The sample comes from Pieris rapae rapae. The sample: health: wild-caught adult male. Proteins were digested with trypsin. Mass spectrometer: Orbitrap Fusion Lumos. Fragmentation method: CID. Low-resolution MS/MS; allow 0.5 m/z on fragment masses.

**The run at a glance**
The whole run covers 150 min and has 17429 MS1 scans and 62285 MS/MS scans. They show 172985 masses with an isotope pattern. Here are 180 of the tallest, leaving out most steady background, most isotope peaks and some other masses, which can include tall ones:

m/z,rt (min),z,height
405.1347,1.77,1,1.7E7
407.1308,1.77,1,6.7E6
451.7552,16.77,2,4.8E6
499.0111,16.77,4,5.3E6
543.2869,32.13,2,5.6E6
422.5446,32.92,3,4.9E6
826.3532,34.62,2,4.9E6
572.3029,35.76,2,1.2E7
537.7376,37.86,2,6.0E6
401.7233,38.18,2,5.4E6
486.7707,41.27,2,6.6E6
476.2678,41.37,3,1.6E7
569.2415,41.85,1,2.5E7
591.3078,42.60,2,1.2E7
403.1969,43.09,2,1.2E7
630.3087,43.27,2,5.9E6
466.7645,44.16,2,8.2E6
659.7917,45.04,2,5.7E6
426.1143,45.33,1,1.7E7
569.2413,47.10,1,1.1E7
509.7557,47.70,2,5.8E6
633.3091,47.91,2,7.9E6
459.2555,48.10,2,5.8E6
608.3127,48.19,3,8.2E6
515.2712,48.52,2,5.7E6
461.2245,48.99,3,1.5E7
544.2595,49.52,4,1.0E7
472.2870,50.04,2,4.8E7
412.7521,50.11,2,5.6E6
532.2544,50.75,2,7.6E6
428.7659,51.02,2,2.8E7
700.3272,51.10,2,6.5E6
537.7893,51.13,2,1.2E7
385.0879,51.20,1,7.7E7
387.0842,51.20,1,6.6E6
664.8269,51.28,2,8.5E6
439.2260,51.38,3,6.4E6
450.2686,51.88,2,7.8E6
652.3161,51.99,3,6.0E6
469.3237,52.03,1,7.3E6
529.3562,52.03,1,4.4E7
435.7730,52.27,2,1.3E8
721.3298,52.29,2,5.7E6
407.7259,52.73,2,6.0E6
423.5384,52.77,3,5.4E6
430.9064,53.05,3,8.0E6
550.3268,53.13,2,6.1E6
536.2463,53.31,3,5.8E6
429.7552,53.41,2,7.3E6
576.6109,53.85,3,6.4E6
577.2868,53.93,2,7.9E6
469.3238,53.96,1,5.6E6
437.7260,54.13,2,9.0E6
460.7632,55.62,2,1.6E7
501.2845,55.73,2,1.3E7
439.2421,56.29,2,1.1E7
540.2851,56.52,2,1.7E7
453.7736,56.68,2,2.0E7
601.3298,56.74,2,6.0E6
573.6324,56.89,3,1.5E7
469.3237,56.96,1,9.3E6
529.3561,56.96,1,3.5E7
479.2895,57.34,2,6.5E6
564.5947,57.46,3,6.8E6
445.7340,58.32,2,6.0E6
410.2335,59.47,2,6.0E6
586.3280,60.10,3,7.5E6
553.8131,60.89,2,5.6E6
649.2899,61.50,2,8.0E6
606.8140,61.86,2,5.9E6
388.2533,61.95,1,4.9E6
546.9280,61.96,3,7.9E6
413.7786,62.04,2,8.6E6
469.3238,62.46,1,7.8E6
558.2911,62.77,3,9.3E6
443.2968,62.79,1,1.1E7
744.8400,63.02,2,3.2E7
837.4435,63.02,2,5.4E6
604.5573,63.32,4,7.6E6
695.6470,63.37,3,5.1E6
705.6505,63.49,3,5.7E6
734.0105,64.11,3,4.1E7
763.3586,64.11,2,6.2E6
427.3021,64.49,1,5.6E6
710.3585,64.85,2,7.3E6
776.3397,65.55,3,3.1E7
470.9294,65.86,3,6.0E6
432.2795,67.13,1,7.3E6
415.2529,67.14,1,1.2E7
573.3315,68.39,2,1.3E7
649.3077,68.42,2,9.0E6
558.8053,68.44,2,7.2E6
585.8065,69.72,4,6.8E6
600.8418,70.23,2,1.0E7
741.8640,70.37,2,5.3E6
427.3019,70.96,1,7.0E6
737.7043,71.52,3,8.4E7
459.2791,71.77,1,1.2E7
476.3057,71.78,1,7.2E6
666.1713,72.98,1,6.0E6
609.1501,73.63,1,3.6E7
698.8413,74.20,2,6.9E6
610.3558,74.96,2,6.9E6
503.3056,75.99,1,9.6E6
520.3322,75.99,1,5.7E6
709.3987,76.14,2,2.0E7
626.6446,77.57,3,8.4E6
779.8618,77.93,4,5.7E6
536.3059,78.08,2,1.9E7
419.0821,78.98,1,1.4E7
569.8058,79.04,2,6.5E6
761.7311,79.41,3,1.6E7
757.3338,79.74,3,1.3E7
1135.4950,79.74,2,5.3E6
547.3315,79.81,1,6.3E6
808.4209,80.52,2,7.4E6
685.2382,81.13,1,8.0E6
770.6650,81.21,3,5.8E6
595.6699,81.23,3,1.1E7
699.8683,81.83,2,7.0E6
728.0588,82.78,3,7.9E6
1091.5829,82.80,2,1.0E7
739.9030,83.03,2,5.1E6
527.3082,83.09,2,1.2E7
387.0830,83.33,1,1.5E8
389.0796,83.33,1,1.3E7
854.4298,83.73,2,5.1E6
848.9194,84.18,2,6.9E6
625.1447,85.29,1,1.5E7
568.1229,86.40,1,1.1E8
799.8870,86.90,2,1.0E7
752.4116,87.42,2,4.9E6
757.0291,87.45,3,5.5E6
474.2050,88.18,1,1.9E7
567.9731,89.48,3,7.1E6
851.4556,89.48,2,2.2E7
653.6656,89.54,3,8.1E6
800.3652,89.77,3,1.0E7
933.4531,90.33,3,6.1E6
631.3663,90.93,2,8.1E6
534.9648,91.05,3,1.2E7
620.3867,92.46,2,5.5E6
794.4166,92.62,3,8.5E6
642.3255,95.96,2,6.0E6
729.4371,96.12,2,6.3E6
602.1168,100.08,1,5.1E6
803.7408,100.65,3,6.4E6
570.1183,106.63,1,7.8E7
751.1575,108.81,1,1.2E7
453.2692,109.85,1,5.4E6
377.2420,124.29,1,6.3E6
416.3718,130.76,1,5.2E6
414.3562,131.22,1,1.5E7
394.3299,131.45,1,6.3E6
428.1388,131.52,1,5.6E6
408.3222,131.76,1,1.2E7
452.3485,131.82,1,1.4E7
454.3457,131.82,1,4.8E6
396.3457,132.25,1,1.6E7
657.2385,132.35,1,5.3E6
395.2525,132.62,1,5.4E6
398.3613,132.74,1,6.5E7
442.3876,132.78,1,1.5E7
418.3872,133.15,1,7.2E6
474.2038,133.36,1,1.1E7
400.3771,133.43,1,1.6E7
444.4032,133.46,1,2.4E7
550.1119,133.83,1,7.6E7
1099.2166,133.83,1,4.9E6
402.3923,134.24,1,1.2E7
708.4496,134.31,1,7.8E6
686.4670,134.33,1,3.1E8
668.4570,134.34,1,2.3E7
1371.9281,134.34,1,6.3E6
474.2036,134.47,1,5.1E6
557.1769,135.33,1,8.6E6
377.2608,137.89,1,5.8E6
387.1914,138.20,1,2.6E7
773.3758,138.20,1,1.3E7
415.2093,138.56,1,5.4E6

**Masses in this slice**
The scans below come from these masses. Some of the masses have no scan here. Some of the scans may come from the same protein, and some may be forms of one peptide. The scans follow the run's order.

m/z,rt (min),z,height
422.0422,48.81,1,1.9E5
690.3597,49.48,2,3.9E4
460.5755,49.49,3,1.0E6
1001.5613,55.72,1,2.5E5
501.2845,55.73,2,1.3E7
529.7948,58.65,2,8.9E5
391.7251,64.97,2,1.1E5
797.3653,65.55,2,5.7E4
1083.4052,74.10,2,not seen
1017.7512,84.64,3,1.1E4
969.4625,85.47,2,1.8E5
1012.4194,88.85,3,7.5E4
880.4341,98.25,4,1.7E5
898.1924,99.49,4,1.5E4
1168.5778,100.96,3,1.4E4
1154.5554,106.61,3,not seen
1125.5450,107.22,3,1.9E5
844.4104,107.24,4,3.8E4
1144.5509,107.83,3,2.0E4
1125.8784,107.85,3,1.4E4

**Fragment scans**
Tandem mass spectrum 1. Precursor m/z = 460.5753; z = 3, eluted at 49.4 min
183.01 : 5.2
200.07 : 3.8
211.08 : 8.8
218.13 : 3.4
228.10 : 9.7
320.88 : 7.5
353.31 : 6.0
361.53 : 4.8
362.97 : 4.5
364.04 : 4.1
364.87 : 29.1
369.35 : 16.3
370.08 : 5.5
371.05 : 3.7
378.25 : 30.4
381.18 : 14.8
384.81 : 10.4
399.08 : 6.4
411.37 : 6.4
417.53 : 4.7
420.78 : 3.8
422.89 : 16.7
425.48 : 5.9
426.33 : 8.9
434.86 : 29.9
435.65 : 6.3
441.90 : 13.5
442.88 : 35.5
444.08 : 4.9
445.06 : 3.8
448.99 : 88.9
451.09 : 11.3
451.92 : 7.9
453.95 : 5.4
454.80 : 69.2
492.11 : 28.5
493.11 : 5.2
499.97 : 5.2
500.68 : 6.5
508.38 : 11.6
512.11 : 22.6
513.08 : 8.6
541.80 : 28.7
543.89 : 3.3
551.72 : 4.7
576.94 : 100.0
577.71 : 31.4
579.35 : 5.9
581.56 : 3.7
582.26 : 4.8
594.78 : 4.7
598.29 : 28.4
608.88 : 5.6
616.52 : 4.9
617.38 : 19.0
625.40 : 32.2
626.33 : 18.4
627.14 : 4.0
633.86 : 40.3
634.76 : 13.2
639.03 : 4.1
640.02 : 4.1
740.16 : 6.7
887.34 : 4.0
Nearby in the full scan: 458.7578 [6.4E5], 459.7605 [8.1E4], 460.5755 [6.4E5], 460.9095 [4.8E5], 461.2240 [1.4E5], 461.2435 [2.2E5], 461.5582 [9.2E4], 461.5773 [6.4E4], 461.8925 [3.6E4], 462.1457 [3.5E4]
Call: LNHKFDLMYAK 99%
Explained peaks:
- 576.94: y_9^2
- 454.80: precursor-H2O^3
- 633.86: y_10^2
- 625.40: y_5
- 378.25: b_6^2
- 434.86: b_7^2
- 512.11: y_4
- 617.38: b_10^2
- 422.89: y_10^3
- 369.35: b_6-H2O^2
- 381.18: y_3
- 508.38: y_8^2
- 228.10: b_2
- 211.08: b_2-NH3
- 513.08: y_4+i
- 320.88: b_5^2
- 887.34: y_7
- 218.13: y_2

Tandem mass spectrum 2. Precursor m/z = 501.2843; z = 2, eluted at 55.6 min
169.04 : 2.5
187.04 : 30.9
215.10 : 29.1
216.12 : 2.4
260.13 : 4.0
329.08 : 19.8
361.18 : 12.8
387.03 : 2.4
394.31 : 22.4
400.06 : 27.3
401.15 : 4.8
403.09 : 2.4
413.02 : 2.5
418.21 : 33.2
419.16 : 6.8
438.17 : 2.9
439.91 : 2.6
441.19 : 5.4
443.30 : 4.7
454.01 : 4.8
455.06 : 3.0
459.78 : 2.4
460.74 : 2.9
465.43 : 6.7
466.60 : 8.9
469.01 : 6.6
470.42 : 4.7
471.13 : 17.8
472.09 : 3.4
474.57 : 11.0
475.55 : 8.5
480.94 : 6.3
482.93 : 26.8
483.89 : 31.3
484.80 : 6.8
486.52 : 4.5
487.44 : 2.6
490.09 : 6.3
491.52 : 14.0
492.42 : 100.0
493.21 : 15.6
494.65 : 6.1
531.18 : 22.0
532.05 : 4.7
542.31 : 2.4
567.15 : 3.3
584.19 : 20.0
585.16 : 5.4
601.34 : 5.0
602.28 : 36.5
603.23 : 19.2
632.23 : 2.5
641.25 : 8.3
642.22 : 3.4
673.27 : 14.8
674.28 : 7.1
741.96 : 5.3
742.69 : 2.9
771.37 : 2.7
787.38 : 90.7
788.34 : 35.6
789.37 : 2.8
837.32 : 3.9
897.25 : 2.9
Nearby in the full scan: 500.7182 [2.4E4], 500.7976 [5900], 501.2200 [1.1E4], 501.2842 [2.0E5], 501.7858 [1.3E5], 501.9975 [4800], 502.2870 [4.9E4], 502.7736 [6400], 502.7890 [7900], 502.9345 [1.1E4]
Call: DVNAAIGTIK 99%
Explained peaks:
- 492.42: precursor-H2O^2
- 787.38: y_8
- 602.28: y_6
- 788.34: y_8+i
- 418.21: y_4
- 187.04: a_2
- 215.10: b_2
- 400.06: b_4
- 394.31: y_8^2
- 531.18: y_5
- 584.19: b_6
- 329.08: b_3
- 603.23: y_6+i
- 471.13: b_5
- 673.27: y_7
- 361.18: y_3
- 641.25: b_7
- 674.28: y_7+i
- 419.16: y_4+i
- 585.16: b_6+i
- 532.05: y_5+i
- 260.13: y_2
- 837.32: b_9-H2O
- 472.09: b_5+i
- 642.22: b_7+i
- 567.15: b_6-NH3

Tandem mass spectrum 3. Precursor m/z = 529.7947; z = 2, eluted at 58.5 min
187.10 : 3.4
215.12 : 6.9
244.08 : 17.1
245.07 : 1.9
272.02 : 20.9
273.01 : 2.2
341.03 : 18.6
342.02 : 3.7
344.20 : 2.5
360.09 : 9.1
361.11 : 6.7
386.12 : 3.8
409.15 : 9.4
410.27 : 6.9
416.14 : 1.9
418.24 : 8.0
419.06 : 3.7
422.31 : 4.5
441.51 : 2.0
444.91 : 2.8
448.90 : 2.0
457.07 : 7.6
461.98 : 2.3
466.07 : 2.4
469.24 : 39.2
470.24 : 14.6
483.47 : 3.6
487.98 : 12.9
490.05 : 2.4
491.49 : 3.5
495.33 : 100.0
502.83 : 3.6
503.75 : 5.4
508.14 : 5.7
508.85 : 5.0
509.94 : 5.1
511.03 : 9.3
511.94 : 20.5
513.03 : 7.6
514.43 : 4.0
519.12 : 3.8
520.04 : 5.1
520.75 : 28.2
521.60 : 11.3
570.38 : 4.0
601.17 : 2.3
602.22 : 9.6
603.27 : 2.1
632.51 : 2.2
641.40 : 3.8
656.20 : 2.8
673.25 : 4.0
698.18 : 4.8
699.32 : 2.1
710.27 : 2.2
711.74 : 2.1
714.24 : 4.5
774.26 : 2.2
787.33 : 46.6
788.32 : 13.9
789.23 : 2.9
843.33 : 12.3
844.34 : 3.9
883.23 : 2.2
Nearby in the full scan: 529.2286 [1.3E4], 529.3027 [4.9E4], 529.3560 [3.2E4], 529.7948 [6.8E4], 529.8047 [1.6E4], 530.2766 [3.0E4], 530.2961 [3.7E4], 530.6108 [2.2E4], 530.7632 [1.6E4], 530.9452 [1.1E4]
Call: [Carbamidomethyl]-DVNAAIGTIK 45%
Explained peaks:
- 787.33: y_8
- 520.75: precursor-H2O^2
- 272.02: b_2
- 244.08: a_2
- 788.32: y_8+i
- 602.22: y_6
- 511.03: b_5-NH3
- 418.24: y_4
- 457.07: b_4
- 361.11: y_3
- 698.18: b_7
- 673.25: y_7
- 386.12: b_3
- 344.20: y_3-NH3
- 603.27: y_6+i
- 699.32: b_7+i

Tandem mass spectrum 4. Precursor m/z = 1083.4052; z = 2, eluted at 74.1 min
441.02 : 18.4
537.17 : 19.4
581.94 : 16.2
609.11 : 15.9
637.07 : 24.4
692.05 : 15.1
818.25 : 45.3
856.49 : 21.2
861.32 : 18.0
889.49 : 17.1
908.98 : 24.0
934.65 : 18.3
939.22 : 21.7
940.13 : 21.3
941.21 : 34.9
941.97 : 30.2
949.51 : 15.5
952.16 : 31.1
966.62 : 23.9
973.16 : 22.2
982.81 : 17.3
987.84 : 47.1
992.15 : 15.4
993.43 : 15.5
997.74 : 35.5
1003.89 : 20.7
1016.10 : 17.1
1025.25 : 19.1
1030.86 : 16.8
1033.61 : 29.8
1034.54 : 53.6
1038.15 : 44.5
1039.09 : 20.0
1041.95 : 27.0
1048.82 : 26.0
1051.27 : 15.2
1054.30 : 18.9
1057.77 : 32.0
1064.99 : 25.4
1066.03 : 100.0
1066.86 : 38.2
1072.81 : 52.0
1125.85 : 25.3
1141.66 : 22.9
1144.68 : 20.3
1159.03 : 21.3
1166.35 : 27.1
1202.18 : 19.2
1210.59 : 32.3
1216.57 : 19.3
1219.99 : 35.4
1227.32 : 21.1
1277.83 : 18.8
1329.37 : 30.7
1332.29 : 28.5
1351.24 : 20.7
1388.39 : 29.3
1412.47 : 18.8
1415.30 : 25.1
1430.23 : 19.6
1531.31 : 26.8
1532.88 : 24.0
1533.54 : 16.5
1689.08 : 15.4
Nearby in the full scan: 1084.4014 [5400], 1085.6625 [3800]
Call: DYEEVGMDSAEGEGEGAEEY 60%
Explained peaks:
- 939.22: b_8
- 1227.32: y_12
- 537.17: b_4
- 1412.47: b_13

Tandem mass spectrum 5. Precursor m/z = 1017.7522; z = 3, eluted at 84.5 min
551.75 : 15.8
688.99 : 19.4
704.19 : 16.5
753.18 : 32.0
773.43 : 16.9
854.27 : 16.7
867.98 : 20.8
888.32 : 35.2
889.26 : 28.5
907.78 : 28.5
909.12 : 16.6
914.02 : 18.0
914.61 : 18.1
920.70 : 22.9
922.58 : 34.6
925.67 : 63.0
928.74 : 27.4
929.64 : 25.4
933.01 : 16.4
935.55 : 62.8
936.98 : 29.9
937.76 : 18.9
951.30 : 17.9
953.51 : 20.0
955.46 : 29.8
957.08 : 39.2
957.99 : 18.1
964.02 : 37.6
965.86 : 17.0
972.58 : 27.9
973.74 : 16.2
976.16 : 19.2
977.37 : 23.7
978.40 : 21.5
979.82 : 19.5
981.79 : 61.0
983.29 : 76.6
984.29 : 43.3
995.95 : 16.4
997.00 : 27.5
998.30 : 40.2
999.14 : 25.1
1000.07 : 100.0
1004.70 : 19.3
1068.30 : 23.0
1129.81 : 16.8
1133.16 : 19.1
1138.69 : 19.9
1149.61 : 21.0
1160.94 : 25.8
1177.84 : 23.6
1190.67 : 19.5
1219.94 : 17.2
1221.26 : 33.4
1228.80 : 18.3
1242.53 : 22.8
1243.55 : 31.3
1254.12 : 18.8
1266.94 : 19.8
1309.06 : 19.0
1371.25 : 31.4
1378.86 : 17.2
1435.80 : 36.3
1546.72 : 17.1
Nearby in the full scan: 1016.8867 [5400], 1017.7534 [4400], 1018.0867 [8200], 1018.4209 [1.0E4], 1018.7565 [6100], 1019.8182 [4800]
Call: EDLAALEKDYEEVGM[Oxidation]DSAEGEGEGAEEY 90%
Explained peaks:
- 1435.80: b_27^2
- 1371.25: b_26^2
- 1242.53: b_23^2
- 1149.61: b_21^2
- 1219.94: y_22^2
- 1546.72: y_15

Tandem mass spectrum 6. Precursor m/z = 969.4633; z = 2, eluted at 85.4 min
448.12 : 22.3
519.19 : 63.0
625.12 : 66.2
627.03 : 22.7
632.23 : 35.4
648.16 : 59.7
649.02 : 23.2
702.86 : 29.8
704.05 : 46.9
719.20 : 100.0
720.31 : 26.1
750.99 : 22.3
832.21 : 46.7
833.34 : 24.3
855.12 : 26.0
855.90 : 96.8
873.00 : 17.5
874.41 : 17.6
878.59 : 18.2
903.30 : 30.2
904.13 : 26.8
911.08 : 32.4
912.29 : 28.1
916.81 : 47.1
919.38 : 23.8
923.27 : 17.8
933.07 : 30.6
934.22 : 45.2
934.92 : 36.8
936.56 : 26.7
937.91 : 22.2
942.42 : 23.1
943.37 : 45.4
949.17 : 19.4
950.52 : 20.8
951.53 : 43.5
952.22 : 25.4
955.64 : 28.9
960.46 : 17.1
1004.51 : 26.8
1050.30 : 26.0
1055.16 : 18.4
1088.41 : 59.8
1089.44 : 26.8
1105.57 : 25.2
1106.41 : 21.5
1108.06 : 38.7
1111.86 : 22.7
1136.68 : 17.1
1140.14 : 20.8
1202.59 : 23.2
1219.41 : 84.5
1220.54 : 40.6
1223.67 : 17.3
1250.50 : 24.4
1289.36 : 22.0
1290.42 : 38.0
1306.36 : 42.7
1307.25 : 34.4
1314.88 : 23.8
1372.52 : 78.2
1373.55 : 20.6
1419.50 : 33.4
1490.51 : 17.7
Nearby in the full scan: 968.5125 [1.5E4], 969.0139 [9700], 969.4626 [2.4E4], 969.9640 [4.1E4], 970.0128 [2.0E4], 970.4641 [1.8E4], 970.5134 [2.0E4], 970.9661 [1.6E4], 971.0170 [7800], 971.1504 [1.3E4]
Call: [Carbamidomethyl]-AVC[Carbamidomethyl]MLSNTTAIAEAWSR 65%
Explained peaks:
- 719.20: y_6 or b_6
- 855.90: y_15^2
- 1219.41: y_11
- 519.19: y_4
- 1088.41: y_10-NH3 or b_10-H2O
- 648.16: y_5
- 832.21: y_7
- 934.22: b_8
- 1306.36: y_12
- 1220.54: y_11+i
- 1290.42: b_12
- 632.23: b_5
- 1307.25: y_12+i
- 1419.50: y_13 or b_13
- 903.30: y_8
- 649.02: y_5+i
- 448.12: y_3
- 1490.51: b_14
- 960.46: precursor-H2O^2

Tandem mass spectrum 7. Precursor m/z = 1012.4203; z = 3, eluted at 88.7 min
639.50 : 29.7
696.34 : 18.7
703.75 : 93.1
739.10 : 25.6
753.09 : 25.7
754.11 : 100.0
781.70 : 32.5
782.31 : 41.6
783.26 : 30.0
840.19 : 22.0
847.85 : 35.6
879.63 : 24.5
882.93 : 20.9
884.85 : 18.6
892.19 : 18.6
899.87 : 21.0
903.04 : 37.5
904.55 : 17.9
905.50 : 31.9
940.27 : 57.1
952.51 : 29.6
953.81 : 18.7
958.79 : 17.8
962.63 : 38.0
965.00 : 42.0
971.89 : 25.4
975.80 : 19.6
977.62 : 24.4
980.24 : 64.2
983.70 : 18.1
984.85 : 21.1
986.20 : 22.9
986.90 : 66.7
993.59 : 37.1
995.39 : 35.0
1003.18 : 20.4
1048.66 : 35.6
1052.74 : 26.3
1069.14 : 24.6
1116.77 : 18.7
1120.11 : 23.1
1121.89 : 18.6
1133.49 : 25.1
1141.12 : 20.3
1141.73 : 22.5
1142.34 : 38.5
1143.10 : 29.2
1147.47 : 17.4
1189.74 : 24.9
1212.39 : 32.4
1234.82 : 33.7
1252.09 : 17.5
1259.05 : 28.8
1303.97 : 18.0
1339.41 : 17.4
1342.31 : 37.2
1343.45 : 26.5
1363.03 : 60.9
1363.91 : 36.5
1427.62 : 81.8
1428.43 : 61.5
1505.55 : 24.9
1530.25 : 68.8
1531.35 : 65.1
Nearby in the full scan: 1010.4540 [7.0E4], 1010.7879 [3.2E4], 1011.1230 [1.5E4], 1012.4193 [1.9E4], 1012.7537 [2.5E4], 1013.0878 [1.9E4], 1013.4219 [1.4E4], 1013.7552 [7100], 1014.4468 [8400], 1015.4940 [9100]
Against scan 5, this peptide measures about 16.00 Da lighter. Shifted by that mass, divided by the ion's charge: that scan's b_21^2 to 1141.73, b_23^2 to 1234.82, b_26^2 to 1363.03, b_27^2 to 1427.62, y_15 to 1530.25.
Call: EDLAALEKDYEEVGMDSAEGEGEGAEEY 99%
Explained peaks:
- 754.11: y_7
- 703.75: b_12^2
- 1427.62: b_27^2
- 1530.25: y_15
- 1531.35: y_15+i
- 1363.03: b_26^2
- 940.27: y_9
- 782.31: b_14^2
- 1342.31: y_13
- 847.85: b_15^2
- 1048.66: b_19^2
- 1234.82: b_23^2
- 1212.39: y_22^2
- 1343.45: y_13+i
- 1505.55: b_13
- 1069.14: y_10
- 1141.73: b_21^2
- 983.70: b_18^2
- 1303.97: y_24^2
- 1339.41: y_25^2
- 1147.47: y_21^2

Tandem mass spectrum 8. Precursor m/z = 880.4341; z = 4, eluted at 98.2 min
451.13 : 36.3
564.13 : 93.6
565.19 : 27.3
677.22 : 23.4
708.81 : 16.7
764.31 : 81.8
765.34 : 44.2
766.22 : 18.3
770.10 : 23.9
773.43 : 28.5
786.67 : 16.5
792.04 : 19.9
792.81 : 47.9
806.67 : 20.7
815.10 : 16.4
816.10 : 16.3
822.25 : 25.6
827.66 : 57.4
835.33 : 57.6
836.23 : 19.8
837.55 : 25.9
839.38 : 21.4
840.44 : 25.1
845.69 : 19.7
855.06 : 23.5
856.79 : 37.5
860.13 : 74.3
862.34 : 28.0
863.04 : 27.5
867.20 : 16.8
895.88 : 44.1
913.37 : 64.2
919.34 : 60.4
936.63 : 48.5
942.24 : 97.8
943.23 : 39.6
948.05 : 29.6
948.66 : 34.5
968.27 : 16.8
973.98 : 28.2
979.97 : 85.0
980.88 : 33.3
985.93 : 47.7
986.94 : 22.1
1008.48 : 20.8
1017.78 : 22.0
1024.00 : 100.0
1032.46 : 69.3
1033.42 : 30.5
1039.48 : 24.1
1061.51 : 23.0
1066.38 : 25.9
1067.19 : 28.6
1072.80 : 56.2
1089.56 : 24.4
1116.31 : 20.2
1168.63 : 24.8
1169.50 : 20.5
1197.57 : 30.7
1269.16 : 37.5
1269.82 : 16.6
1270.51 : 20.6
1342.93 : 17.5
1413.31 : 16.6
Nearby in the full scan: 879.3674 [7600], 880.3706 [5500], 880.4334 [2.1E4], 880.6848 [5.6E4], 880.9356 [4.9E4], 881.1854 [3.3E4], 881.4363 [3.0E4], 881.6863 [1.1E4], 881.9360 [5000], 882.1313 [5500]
Call: KLADQC[Carbamidomethyl]TGLQGFLIFHSFGGGTGSGFASLLM[Oxidation]ER 90%
Explained peaks:
- 564.13: y_4
- 764.31: y_6
- 1032.46: b_18^2
- 919.34: b_27^3
- 835.33: y_7
- 827.66: b_24^3
- 1072.80: b_31^3
- 985.93: b_29^3
- 765.34: y_6+i
- 1269.16: b_25^2
- 451.13: y_3
- 1197.57: b_23^2
- 565.19: y_4+i
- 1168.63: b_22^2
- 1089.56: b_20^2
- 1039.48: y_9
- 677.22: y_5
- 1061.51: b_19^2
- 836.23: y_7+i
- 845.69: y_17^2

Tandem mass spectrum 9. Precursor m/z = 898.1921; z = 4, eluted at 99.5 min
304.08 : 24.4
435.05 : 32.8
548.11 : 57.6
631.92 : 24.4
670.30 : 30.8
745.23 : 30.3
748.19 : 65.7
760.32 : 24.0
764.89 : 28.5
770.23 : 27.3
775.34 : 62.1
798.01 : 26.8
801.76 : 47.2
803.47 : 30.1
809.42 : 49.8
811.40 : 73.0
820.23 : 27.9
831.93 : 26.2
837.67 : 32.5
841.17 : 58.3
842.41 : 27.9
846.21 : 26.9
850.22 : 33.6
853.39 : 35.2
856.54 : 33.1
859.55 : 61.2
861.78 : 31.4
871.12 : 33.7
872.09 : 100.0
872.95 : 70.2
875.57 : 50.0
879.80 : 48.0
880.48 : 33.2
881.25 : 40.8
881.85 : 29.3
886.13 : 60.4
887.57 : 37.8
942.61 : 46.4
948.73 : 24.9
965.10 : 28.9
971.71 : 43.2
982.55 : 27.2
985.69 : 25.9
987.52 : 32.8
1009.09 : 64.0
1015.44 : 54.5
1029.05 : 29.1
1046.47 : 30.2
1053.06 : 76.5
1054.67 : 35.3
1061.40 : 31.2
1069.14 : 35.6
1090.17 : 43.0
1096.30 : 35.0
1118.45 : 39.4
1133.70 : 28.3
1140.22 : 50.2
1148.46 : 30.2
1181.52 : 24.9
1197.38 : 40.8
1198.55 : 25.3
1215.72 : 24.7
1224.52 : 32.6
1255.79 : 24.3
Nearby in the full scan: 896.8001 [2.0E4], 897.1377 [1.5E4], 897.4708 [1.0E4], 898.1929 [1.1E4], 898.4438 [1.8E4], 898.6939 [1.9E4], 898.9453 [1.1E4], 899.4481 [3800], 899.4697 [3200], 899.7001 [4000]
Call: [Carbamidomethyl]-KLADQC[Carbamidomethyl]TGLQGFLIFHSFGGGTGSGFTSLLMER 55%
Explained peaks:
- 748.19: y_6
- 548.11: y_4
- 801.76: b_14^2
- 1197.38: y_11
- 1118.45: b_20^2
- 435.05: y_3
- 987.52: b_17^2
- 1061.40: b_18^2
- 764.89: b_21^3
- 846.21: a_7 or b_24^3
- 1198.55: y_11+i
- 1181.52: y_22^2
- 304.08: y_2

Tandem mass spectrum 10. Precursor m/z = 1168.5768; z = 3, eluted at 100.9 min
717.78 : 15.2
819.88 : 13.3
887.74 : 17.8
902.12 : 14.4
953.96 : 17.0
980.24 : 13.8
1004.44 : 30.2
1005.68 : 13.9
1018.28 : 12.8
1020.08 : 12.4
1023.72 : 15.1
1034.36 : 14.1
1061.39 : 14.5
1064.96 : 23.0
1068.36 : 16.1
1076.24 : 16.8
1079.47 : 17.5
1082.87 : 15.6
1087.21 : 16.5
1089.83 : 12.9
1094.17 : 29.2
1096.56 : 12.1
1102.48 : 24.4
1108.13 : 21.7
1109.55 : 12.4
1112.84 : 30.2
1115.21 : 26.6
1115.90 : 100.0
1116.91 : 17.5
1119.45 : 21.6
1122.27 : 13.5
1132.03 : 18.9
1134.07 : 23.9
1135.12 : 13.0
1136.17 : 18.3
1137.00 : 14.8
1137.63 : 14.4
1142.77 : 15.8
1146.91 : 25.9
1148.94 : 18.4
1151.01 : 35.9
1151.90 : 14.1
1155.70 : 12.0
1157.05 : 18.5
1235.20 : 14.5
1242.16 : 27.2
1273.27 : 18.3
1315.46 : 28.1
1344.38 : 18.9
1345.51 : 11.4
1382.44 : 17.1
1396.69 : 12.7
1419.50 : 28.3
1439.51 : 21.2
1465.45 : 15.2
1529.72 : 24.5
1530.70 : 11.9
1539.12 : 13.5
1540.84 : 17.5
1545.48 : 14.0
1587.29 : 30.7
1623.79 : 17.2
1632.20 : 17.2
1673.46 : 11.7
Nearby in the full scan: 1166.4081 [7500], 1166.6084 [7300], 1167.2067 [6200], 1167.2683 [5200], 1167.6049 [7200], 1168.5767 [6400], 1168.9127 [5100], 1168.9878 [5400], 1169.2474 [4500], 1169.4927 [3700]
Call: KLADQC[Carbamidomethyl]TGLQGFLIFHSFGGGTGSGFASLLMER as its M+1 isotope 40%
Explained peaks:
- 1439.51: y_15
- 1382.44: y_14
- 1545.48: b_14
- 1673.46: y_17

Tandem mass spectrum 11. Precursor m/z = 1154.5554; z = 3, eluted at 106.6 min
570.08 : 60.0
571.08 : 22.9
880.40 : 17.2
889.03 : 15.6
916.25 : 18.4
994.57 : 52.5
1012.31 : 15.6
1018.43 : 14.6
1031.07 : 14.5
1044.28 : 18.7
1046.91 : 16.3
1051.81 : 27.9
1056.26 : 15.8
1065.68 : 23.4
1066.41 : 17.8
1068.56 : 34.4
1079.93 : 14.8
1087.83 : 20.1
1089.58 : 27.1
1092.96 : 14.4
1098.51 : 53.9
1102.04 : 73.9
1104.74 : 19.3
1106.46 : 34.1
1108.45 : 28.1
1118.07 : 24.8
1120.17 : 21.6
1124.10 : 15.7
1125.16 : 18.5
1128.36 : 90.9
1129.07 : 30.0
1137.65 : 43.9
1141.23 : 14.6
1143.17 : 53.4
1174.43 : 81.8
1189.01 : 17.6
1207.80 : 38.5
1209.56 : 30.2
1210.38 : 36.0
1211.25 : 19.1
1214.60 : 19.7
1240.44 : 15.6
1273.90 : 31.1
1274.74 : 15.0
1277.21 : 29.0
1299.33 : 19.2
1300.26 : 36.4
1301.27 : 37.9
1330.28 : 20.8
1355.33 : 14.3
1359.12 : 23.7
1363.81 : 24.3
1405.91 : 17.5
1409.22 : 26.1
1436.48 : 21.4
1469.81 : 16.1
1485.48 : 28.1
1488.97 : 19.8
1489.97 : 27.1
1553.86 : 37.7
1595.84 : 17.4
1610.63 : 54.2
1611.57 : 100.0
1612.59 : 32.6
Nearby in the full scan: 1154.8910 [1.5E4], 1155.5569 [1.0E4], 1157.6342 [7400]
Call: [Carbamidomethyl]-LADQC[Carbamidomethyl]TGLQGFLIFHSFGGGTGSGFTSLLMER 40%
Explained peaks:
- 1610.63: y_30^2
- 994.57: y_19^2
- 1273.90: y_24^2
- 1209.56: y_23^2
- 1409.22: y_27^2
- 1359.12: y_26^2
- 1330.28: y_25^2
- 1044.28: b_9
- 916.25: b_8
- 1469.81: y_15
- 1124.10: b_21-H2O^2

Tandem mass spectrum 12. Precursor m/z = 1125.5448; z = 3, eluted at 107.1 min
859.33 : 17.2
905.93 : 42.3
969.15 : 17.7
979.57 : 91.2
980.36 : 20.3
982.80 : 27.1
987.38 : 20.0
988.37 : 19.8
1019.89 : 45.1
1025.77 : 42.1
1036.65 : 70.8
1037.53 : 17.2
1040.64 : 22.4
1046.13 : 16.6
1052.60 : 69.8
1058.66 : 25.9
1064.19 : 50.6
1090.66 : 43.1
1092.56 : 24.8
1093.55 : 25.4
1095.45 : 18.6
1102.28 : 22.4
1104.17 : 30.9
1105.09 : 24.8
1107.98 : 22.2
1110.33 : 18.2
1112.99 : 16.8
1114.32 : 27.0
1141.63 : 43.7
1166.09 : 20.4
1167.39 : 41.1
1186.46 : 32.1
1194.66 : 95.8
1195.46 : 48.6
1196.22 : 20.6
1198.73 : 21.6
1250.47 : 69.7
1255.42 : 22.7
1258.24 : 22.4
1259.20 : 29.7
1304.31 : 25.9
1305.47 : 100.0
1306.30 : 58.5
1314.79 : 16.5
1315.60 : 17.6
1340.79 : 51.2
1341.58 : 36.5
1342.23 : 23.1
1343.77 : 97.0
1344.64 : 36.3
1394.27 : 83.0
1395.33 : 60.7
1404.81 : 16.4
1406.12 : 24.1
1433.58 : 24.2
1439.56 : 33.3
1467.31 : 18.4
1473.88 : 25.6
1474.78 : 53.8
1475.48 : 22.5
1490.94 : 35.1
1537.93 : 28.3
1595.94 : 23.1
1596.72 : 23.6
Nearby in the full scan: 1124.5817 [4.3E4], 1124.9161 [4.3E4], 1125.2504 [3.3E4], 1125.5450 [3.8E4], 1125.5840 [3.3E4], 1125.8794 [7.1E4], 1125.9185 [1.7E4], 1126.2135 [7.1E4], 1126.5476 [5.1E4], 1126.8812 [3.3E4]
Call: LADQC[Carbamidomethyl]TGLQGFLIFHSFGGGTGSGFASLLMER 99%
Explained peaks:
- 1343.77: y_26^2
- 1194.66: y_23^2
- 979.57: y_19^2
- 1394.27: y_27^2
- 905.93: y_18^2
- 1025.77: b_19^2
- 1167.39: y_11
- 1439.56: y_15
- 1093.55: y_10-NH3
- 1092.56: y_21^2 or y_10-H2O
- 1595.94: y_30^2
- 1166.09: y_22^2
- 987.38: b_9
- 1315.60: y_25^2
- 859.33: b_8

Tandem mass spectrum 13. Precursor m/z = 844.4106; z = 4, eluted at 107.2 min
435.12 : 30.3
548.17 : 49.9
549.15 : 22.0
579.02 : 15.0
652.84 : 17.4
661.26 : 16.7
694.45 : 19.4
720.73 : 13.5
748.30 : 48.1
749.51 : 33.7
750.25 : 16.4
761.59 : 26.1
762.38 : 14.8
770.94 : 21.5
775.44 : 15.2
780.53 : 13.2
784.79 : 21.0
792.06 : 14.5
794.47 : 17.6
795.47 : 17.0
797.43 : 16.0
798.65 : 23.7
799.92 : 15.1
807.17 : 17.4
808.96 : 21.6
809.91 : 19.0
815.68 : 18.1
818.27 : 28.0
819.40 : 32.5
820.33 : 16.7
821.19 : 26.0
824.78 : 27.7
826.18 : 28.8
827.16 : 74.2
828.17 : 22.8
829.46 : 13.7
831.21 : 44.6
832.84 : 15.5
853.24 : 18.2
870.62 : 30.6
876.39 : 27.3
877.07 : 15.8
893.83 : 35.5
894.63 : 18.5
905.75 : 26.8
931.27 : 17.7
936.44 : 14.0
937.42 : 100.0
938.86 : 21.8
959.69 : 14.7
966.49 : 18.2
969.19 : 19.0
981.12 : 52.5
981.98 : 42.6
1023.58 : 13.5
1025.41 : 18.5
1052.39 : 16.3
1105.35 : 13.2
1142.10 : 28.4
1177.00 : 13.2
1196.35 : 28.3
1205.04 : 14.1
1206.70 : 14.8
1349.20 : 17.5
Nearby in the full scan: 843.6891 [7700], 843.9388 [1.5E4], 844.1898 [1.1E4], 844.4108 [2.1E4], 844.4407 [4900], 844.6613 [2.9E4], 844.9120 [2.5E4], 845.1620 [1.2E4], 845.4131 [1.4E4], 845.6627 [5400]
Call: LADQC[Carbamidomethyl]TGLQGFLIFHSFGGGTGSGFASLLMER 90%
Explained peaks:
- 548.17: y_4
- 748.30: y_6
- 819.40: y_7
- 435.12: y_3
- 549.15: y_4+i
- 1025.41: b_19^2
- 966.49: y_8
- 820.33: y_7+i
- 661.26: y_5
- 1205.04: b_24^2
- 1023.58: y_9

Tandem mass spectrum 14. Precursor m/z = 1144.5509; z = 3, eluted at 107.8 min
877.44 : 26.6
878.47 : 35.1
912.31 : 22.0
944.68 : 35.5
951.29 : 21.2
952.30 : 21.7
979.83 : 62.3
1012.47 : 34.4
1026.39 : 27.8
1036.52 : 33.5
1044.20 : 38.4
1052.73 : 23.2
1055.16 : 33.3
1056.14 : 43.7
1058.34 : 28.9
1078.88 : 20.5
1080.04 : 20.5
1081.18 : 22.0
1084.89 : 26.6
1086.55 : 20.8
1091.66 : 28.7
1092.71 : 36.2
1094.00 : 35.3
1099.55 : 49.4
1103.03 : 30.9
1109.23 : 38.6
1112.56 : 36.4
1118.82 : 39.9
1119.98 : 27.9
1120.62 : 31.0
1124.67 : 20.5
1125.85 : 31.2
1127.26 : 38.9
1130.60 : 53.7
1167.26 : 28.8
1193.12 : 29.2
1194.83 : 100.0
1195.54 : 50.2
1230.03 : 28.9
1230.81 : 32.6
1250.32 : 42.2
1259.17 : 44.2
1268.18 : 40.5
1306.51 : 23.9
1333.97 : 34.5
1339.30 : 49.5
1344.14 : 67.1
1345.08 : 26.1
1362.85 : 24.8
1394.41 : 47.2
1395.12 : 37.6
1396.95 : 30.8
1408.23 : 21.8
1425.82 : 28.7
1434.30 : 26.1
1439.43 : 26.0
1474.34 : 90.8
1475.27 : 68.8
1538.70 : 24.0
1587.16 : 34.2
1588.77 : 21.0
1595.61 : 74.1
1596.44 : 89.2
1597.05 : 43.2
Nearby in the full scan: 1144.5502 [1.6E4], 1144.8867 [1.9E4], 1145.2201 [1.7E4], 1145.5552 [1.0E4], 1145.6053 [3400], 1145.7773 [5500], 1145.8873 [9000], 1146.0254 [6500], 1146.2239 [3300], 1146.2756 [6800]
Call: [Carbamidomethyl]-LADQC[Carbamidomethyl]TGLQGFLIFHSFGGGTGSGFASLLMER 40%
Explained peaks:
- 1194.83: y_23^2
- 1474.34: b_13 or y_28^2
- 1595.61: y_30^2
- 1394.41: y_27^2
- 1268.18: y_12
- 1044.20: b_9
- 1092.71: y_21^2
- 1167.26: y_11
- 1439.43: y_15

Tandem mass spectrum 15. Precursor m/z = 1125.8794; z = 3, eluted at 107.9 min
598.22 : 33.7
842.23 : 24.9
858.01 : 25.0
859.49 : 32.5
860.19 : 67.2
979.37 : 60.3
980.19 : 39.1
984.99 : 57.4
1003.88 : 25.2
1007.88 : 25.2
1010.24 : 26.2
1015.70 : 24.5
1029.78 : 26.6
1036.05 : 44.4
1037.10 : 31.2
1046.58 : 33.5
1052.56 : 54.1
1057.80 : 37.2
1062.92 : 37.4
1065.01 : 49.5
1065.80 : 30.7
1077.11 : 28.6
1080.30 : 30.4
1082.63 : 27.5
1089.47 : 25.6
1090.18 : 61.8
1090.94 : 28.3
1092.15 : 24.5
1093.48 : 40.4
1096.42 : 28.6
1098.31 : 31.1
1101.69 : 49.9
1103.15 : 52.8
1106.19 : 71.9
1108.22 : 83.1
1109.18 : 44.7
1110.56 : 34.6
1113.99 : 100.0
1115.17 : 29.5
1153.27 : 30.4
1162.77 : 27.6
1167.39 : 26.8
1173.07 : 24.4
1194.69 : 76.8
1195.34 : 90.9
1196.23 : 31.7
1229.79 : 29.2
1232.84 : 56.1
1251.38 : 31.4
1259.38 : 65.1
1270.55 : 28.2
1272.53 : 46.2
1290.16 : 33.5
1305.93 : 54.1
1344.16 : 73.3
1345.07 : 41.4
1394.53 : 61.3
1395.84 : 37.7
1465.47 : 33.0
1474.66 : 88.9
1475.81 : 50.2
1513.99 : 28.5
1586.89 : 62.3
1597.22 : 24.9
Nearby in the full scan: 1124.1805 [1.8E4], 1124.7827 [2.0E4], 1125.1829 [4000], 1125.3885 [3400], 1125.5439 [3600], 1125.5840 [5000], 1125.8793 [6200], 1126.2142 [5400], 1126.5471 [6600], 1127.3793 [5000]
Call: LADQC[Carbamidomethyl]TGLQGFLIFHSFGGGTGSGFASLLMER as its M+1 isotope 50%; or LADQC[Carbamidomethyl]TGLQ[Deamidated]GFLIFHSFGGGTGSGFASLLMER 35%
A deamidated peptide is hard to tell from a heavier isotope of the unmodified one.
Explained peaks, assuming the first:
- 1474.66: y_28^2
- 1194.69: y_23^2
- 1344.16: y_26^2
- 1586.89: y_16
- 1394.53: y_27^2
- 979.37: y_19^2
- 1036.05: y_20^2
- 1110.56: y_10
- 859.49: b_8
- 1167.39: y_11

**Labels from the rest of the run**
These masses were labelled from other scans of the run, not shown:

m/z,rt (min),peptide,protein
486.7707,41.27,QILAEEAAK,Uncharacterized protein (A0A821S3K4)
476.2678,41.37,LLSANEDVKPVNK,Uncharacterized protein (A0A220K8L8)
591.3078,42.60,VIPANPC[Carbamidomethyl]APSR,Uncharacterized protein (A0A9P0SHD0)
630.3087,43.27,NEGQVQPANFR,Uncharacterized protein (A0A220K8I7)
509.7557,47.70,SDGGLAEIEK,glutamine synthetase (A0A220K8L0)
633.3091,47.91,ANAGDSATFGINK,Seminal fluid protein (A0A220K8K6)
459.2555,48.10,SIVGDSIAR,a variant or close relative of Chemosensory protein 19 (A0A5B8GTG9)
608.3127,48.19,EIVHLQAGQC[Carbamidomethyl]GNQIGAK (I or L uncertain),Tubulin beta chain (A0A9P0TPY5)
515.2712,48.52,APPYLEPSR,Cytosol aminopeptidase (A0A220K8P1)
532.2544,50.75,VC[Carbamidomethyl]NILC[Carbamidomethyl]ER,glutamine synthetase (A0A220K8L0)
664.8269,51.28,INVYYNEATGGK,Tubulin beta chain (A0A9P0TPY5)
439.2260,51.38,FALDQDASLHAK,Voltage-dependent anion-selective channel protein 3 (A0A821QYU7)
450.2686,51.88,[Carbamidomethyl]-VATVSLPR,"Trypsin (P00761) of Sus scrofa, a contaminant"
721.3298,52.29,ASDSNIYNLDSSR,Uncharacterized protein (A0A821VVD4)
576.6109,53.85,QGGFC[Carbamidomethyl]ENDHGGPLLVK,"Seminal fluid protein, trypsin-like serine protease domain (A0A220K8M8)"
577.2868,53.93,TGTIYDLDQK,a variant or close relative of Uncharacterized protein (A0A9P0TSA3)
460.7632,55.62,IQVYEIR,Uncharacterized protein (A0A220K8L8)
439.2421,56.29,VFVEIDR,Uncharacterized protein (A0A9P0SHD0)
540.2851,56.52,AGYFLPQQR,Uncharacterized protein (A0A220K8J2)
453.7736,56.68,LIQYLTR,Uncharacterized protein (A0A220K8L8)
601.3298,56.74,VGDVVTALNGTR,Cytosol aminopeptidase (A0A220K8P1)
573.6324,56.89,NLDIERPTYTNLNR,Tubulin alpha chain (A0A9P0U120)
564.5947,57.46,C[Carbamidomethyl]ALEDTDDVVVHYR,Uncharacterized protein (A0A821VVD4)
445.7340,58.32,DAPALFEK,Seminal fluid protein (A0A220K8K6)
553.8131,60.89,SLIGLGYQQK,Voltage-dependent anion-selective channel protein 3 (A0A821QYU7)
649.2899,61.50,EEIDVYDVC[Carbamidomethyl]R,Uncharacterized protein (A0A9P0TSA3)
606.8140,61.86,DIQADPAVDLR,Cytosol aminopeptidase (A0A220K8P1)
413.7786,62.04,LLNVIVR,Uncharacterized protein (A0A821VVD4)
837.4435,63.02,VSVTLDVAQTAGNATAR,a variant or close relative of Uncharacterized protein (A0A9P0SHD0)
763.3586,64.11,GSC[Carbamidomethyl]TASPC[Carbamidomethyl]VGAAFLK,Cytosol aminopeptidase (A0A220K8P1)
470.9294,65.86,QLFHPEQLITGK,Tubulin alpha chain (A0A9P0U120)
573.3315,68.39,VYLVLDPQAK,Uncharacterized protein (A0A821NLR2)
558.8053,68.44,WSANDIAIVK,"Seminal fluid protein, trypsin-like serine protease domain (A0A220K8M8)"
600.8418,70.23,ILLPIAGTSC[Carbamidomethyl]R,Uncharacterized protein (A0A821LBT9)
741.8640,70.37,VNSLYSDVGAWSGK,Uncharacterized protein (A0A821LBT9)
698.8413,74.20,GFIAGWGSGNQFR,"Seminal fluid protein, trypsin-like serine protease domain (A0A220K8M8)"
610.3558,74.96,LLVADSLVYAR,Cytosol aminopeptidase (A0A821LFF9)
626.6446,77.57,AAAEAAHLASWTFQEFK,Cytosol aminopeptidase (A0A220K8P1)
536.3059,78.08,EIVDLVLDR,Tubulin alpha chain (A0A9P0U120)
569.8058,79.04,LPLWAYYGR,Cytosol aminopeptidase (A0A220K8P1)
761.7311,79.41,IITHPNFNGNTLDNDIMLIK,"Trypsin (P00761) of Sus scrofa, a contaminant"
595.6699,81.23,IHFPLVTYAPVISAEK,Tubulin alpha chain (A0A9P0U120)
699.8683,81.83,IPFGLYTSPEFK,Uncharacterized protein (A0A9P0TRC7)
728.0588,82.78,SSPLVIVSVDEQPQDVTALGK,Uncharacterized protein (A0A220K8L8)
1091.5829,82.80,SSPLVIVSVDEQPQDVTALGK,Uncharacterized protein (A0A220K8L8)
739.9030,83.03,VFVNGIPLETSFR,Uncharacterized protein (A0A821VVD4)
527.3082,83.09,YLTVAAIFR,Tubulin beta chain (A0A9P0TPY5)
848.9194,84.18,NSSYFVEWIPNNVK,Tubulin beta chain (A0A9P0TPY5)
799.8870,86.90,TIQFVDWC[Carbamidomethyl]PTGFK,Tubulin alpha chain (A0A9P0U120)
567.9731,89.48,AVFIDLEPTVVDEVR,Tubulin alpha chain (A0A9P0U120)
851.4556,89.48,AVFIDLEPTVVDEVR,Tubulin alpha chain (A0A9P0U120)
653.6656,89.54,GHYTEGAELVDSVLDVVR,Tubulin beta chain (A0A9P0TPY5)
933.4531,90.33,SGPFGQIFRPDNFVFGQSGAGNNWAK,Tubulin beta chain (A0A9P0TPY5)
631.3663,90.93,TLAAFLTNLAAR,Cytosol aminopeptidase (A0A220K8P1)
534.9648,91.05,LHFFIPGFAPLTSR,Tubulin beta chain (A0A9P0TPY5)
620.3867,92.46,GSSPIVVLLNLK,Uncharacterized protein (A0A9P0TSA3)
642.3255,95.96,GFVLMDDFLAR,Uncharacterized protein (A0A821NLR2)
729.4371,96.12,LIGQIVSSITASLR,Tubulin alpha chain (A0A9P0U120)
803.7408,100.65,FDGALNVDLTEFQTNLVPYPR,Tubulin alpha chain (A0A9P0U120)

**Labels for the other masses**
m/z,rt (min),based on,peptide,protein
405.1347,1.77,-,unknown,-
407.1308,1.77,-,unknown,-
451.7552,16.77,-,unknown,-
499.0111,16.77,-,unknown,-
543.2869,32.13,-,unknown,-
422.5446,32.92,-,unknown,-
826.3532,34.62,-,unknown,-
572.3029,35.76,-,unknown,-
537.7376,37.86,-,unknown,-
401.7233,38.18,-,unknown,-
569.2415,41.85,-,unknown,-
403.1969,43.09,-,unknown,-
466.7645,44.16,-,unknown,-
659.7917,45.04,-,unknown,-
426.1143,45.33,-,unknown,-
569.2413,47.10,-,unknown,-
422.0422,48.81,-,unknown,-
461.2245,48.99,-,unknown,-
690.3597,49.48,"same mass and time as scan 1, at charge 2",LNHKFDLMYAK,Tubulin alpha chain (A0A9P0U120)
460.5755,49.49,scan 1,LNHKFDLMYAK,Tubulin alpha chain (A0A9P0U120)
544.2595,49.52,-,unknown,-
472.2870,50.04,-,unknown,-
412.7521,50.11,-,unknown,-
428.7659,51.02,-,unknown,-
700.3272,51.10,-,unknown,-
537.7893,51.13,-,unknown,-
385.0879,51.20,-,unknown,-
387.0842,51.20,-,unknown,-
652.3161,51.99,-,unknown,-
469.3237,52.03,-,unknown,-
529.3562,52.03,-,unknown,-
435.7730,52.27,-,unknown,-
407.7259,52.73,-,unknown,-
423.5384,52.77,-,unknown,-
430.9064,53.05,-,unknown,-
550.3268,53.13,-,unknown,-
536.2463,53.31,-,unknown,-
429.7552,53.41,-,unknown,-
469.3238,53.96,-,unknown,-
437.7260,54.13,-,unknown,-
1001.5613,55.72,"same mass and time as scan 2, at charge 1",DVNAAIGTIK,Tubulin alpha chain (A0A9P0U120)
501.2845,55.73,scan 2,DVNAAIGTIK,Tubulin alpha chain (A0A9P0U120)
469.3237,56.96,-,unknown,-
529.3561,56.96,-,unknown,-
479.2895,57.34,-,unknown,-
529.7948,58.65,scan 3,[Carbamidomethyl]-DVNAAIGTIK (only a guess),"Tubulin alpha chain (A0A9P0U120), if the peptide is right"
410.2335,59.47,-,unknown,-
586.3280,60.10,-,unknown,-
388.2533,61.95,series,"probably a PEG-type polymer or detergent, one of a series with steps of C2H4O",-
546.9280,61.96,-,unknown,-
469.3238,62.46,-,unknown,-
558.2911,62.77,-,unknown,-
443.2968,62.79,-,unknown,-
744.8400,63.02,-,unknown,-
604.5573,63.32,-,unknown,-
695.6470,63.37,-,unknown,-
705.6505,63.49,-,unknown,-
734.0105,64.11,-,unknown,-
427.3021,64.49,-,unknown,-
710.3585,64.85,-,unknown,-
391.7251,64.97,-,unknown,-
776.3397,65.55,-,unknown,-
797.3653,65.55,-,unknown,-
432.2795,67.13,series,"probably a PEG-type polymer or detergent, one of a series with steps of C2H4O",-
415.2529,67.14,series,"probably a PEG-type polymer or detergent, one of a series with steps of C2H4O",-
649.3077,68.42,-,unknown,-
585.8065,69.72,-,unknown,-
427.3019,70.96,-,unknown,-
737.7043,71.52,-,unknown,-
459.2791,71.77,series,"probably a PEG-type polymer or detergent, one of a series with steps of C2H4O",-
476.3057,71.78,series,"probably a PEG-type polymer or detergent, one of a series with steps of C2H4O",-
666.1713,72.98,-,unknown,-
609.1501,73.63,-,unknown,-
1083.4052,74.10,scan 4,DYEEVGMDSAEGEGEGAEEY (uncertain),"a variant or close relative of Tubulin alpha chain (A0A9P0U120), if the peptide is right"
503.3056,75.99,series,"probably a PEG-type polymer or detergent, one of a series with steps of C2H4O",-
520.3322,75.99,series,"probably a PEG-type polymer or detergent, one of a series with steps of C2H4O",-
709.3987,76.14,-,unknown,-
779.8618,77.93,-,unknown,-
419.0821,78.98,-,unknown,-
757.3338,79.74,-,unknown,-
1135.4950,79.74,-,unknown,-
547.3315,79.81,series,"probably a PEG-type polymer or detergent, one of a series with steps of C2H4O",-
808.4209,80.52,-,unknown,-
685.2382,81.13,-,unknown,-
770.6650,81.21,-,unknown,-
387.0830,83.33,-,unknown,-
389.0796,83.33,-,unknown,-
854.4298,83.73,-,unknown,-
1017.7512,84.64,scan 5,EDLAALEKDYEEVGM[Oxidation]DSAEGEGEGAEEY,a variant or close relative of Tubulin alpha chain (A0A9P0U120)
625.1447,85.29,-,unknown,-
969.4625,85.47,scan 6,[Carbamidomethyl]-AVC[Carbamidomethyl]MLSNTTAIAEAWSR (uncertain),"Tubulin alpha chain (A0A9P0U120), if the peptide is right"
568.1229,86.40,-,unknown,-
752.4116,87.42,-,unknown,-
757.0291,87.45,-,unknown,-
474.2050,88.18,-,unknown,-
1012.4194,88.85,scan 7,EDLAALEKDYEEVGMDSAEGEGEGAEEY,a variant or close relative of Tubulin alpha chain (A0A9P0U120)
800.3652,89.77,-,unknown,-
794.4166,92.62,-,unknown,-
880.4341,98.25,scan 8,KLADQC[Carbamidomethyl]TGLQGFLIFHSFGGGTGSGFASLLM[Oxidation]ER,Tubulin alpha chain (A0A9P0U120)
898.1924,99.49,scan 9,[Carbamidomethyl]-KLADQC[Carbamidomethyl]TGLQGFLIFHSFGGGTGSGFTSLLMER (uncertain),"a variant or close relative of Tubulin alpha chain (A0A9P0U120), if the peptide is right"
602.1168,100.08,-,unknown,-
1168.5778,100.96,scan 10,KLADQC[Carbamidomethyl]TGLQGFLIFHSFGGGTGSGFASLLMER as its M+1 isotope (only a guess),"Tubulin alpha chain (A0A9P0U120), if the peptide is right"
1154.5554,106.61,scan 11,[Carbamidomethyl]-LADQC[Carbamidomethyl]TGLQGFLIFHSFGGGTGSGFTSLLMER (only a guess),"a variant or close relative of Tubulin alpha chain (A0A9P0U120), if the peptide is right"
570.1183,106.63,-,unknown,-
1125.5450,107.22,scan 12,LADQC[Carbamidomethyl]TGLQGFLIFHSFGGGTGSGFASLLMER,Tubulin alpha chain (A0A9P0U120)
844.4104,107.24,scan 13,LADQC[Carbamidomethyl]TGLQGFLIFHSFGGGTGSGFASLLMER,Tubulin alpha chain (A0A9P0U120)
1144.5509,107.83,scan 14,[Carbamidomethyl]-LADQC[Carbamidomethyl]TGLQGFLIFHSFGGGTGSGFASLLMER (only a guess),"Tubulin alpha chain (A0A9P0U120), if the peptide is right"
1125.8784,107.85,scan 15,LADQC[Carbamidomethyl]TGLQGFLIFHSFGGGTGSGFASLLMER as its M+1 isotope (uncertain),Tubulin alpha chain (A0A9P0U120)
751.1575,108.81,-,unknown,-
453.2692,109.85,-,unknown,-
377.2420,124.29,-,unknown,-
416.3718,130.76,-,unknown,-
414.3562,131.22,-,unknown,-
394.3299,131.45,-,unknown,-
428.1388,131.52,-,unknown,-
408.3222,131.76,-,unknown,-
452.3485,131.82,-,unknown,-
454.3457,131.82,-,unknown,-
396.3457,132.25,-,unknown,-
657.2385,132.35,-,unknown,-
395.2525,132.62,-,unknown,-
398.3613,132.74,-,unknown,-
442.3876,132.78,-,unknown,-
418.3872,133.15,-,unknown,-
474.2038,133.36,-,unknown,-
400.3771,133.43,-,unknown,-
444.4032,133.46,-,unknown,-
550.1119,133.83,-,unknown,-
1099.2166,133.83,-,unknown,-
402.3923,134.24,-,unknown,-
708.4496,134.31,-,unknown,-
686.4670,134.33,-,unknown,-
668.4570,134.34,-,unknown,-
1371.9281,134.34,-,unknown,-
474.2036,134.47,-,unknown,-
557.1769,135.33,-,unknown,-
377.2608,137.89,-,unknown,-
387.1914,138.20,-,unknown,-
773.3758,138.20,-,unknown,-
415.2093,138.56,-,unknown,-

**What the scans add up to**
- Scans 1, 2, 5, 7, 8, 12, 13 and 15: 5 peptides of Tubulin alpha chain (PIBRA_LOCUS14161, A0A9P0U120, Pieris brassicae) or of its close relatives. Scans 3, 4, 6, 9, 10, 11 and 14 may belong here too.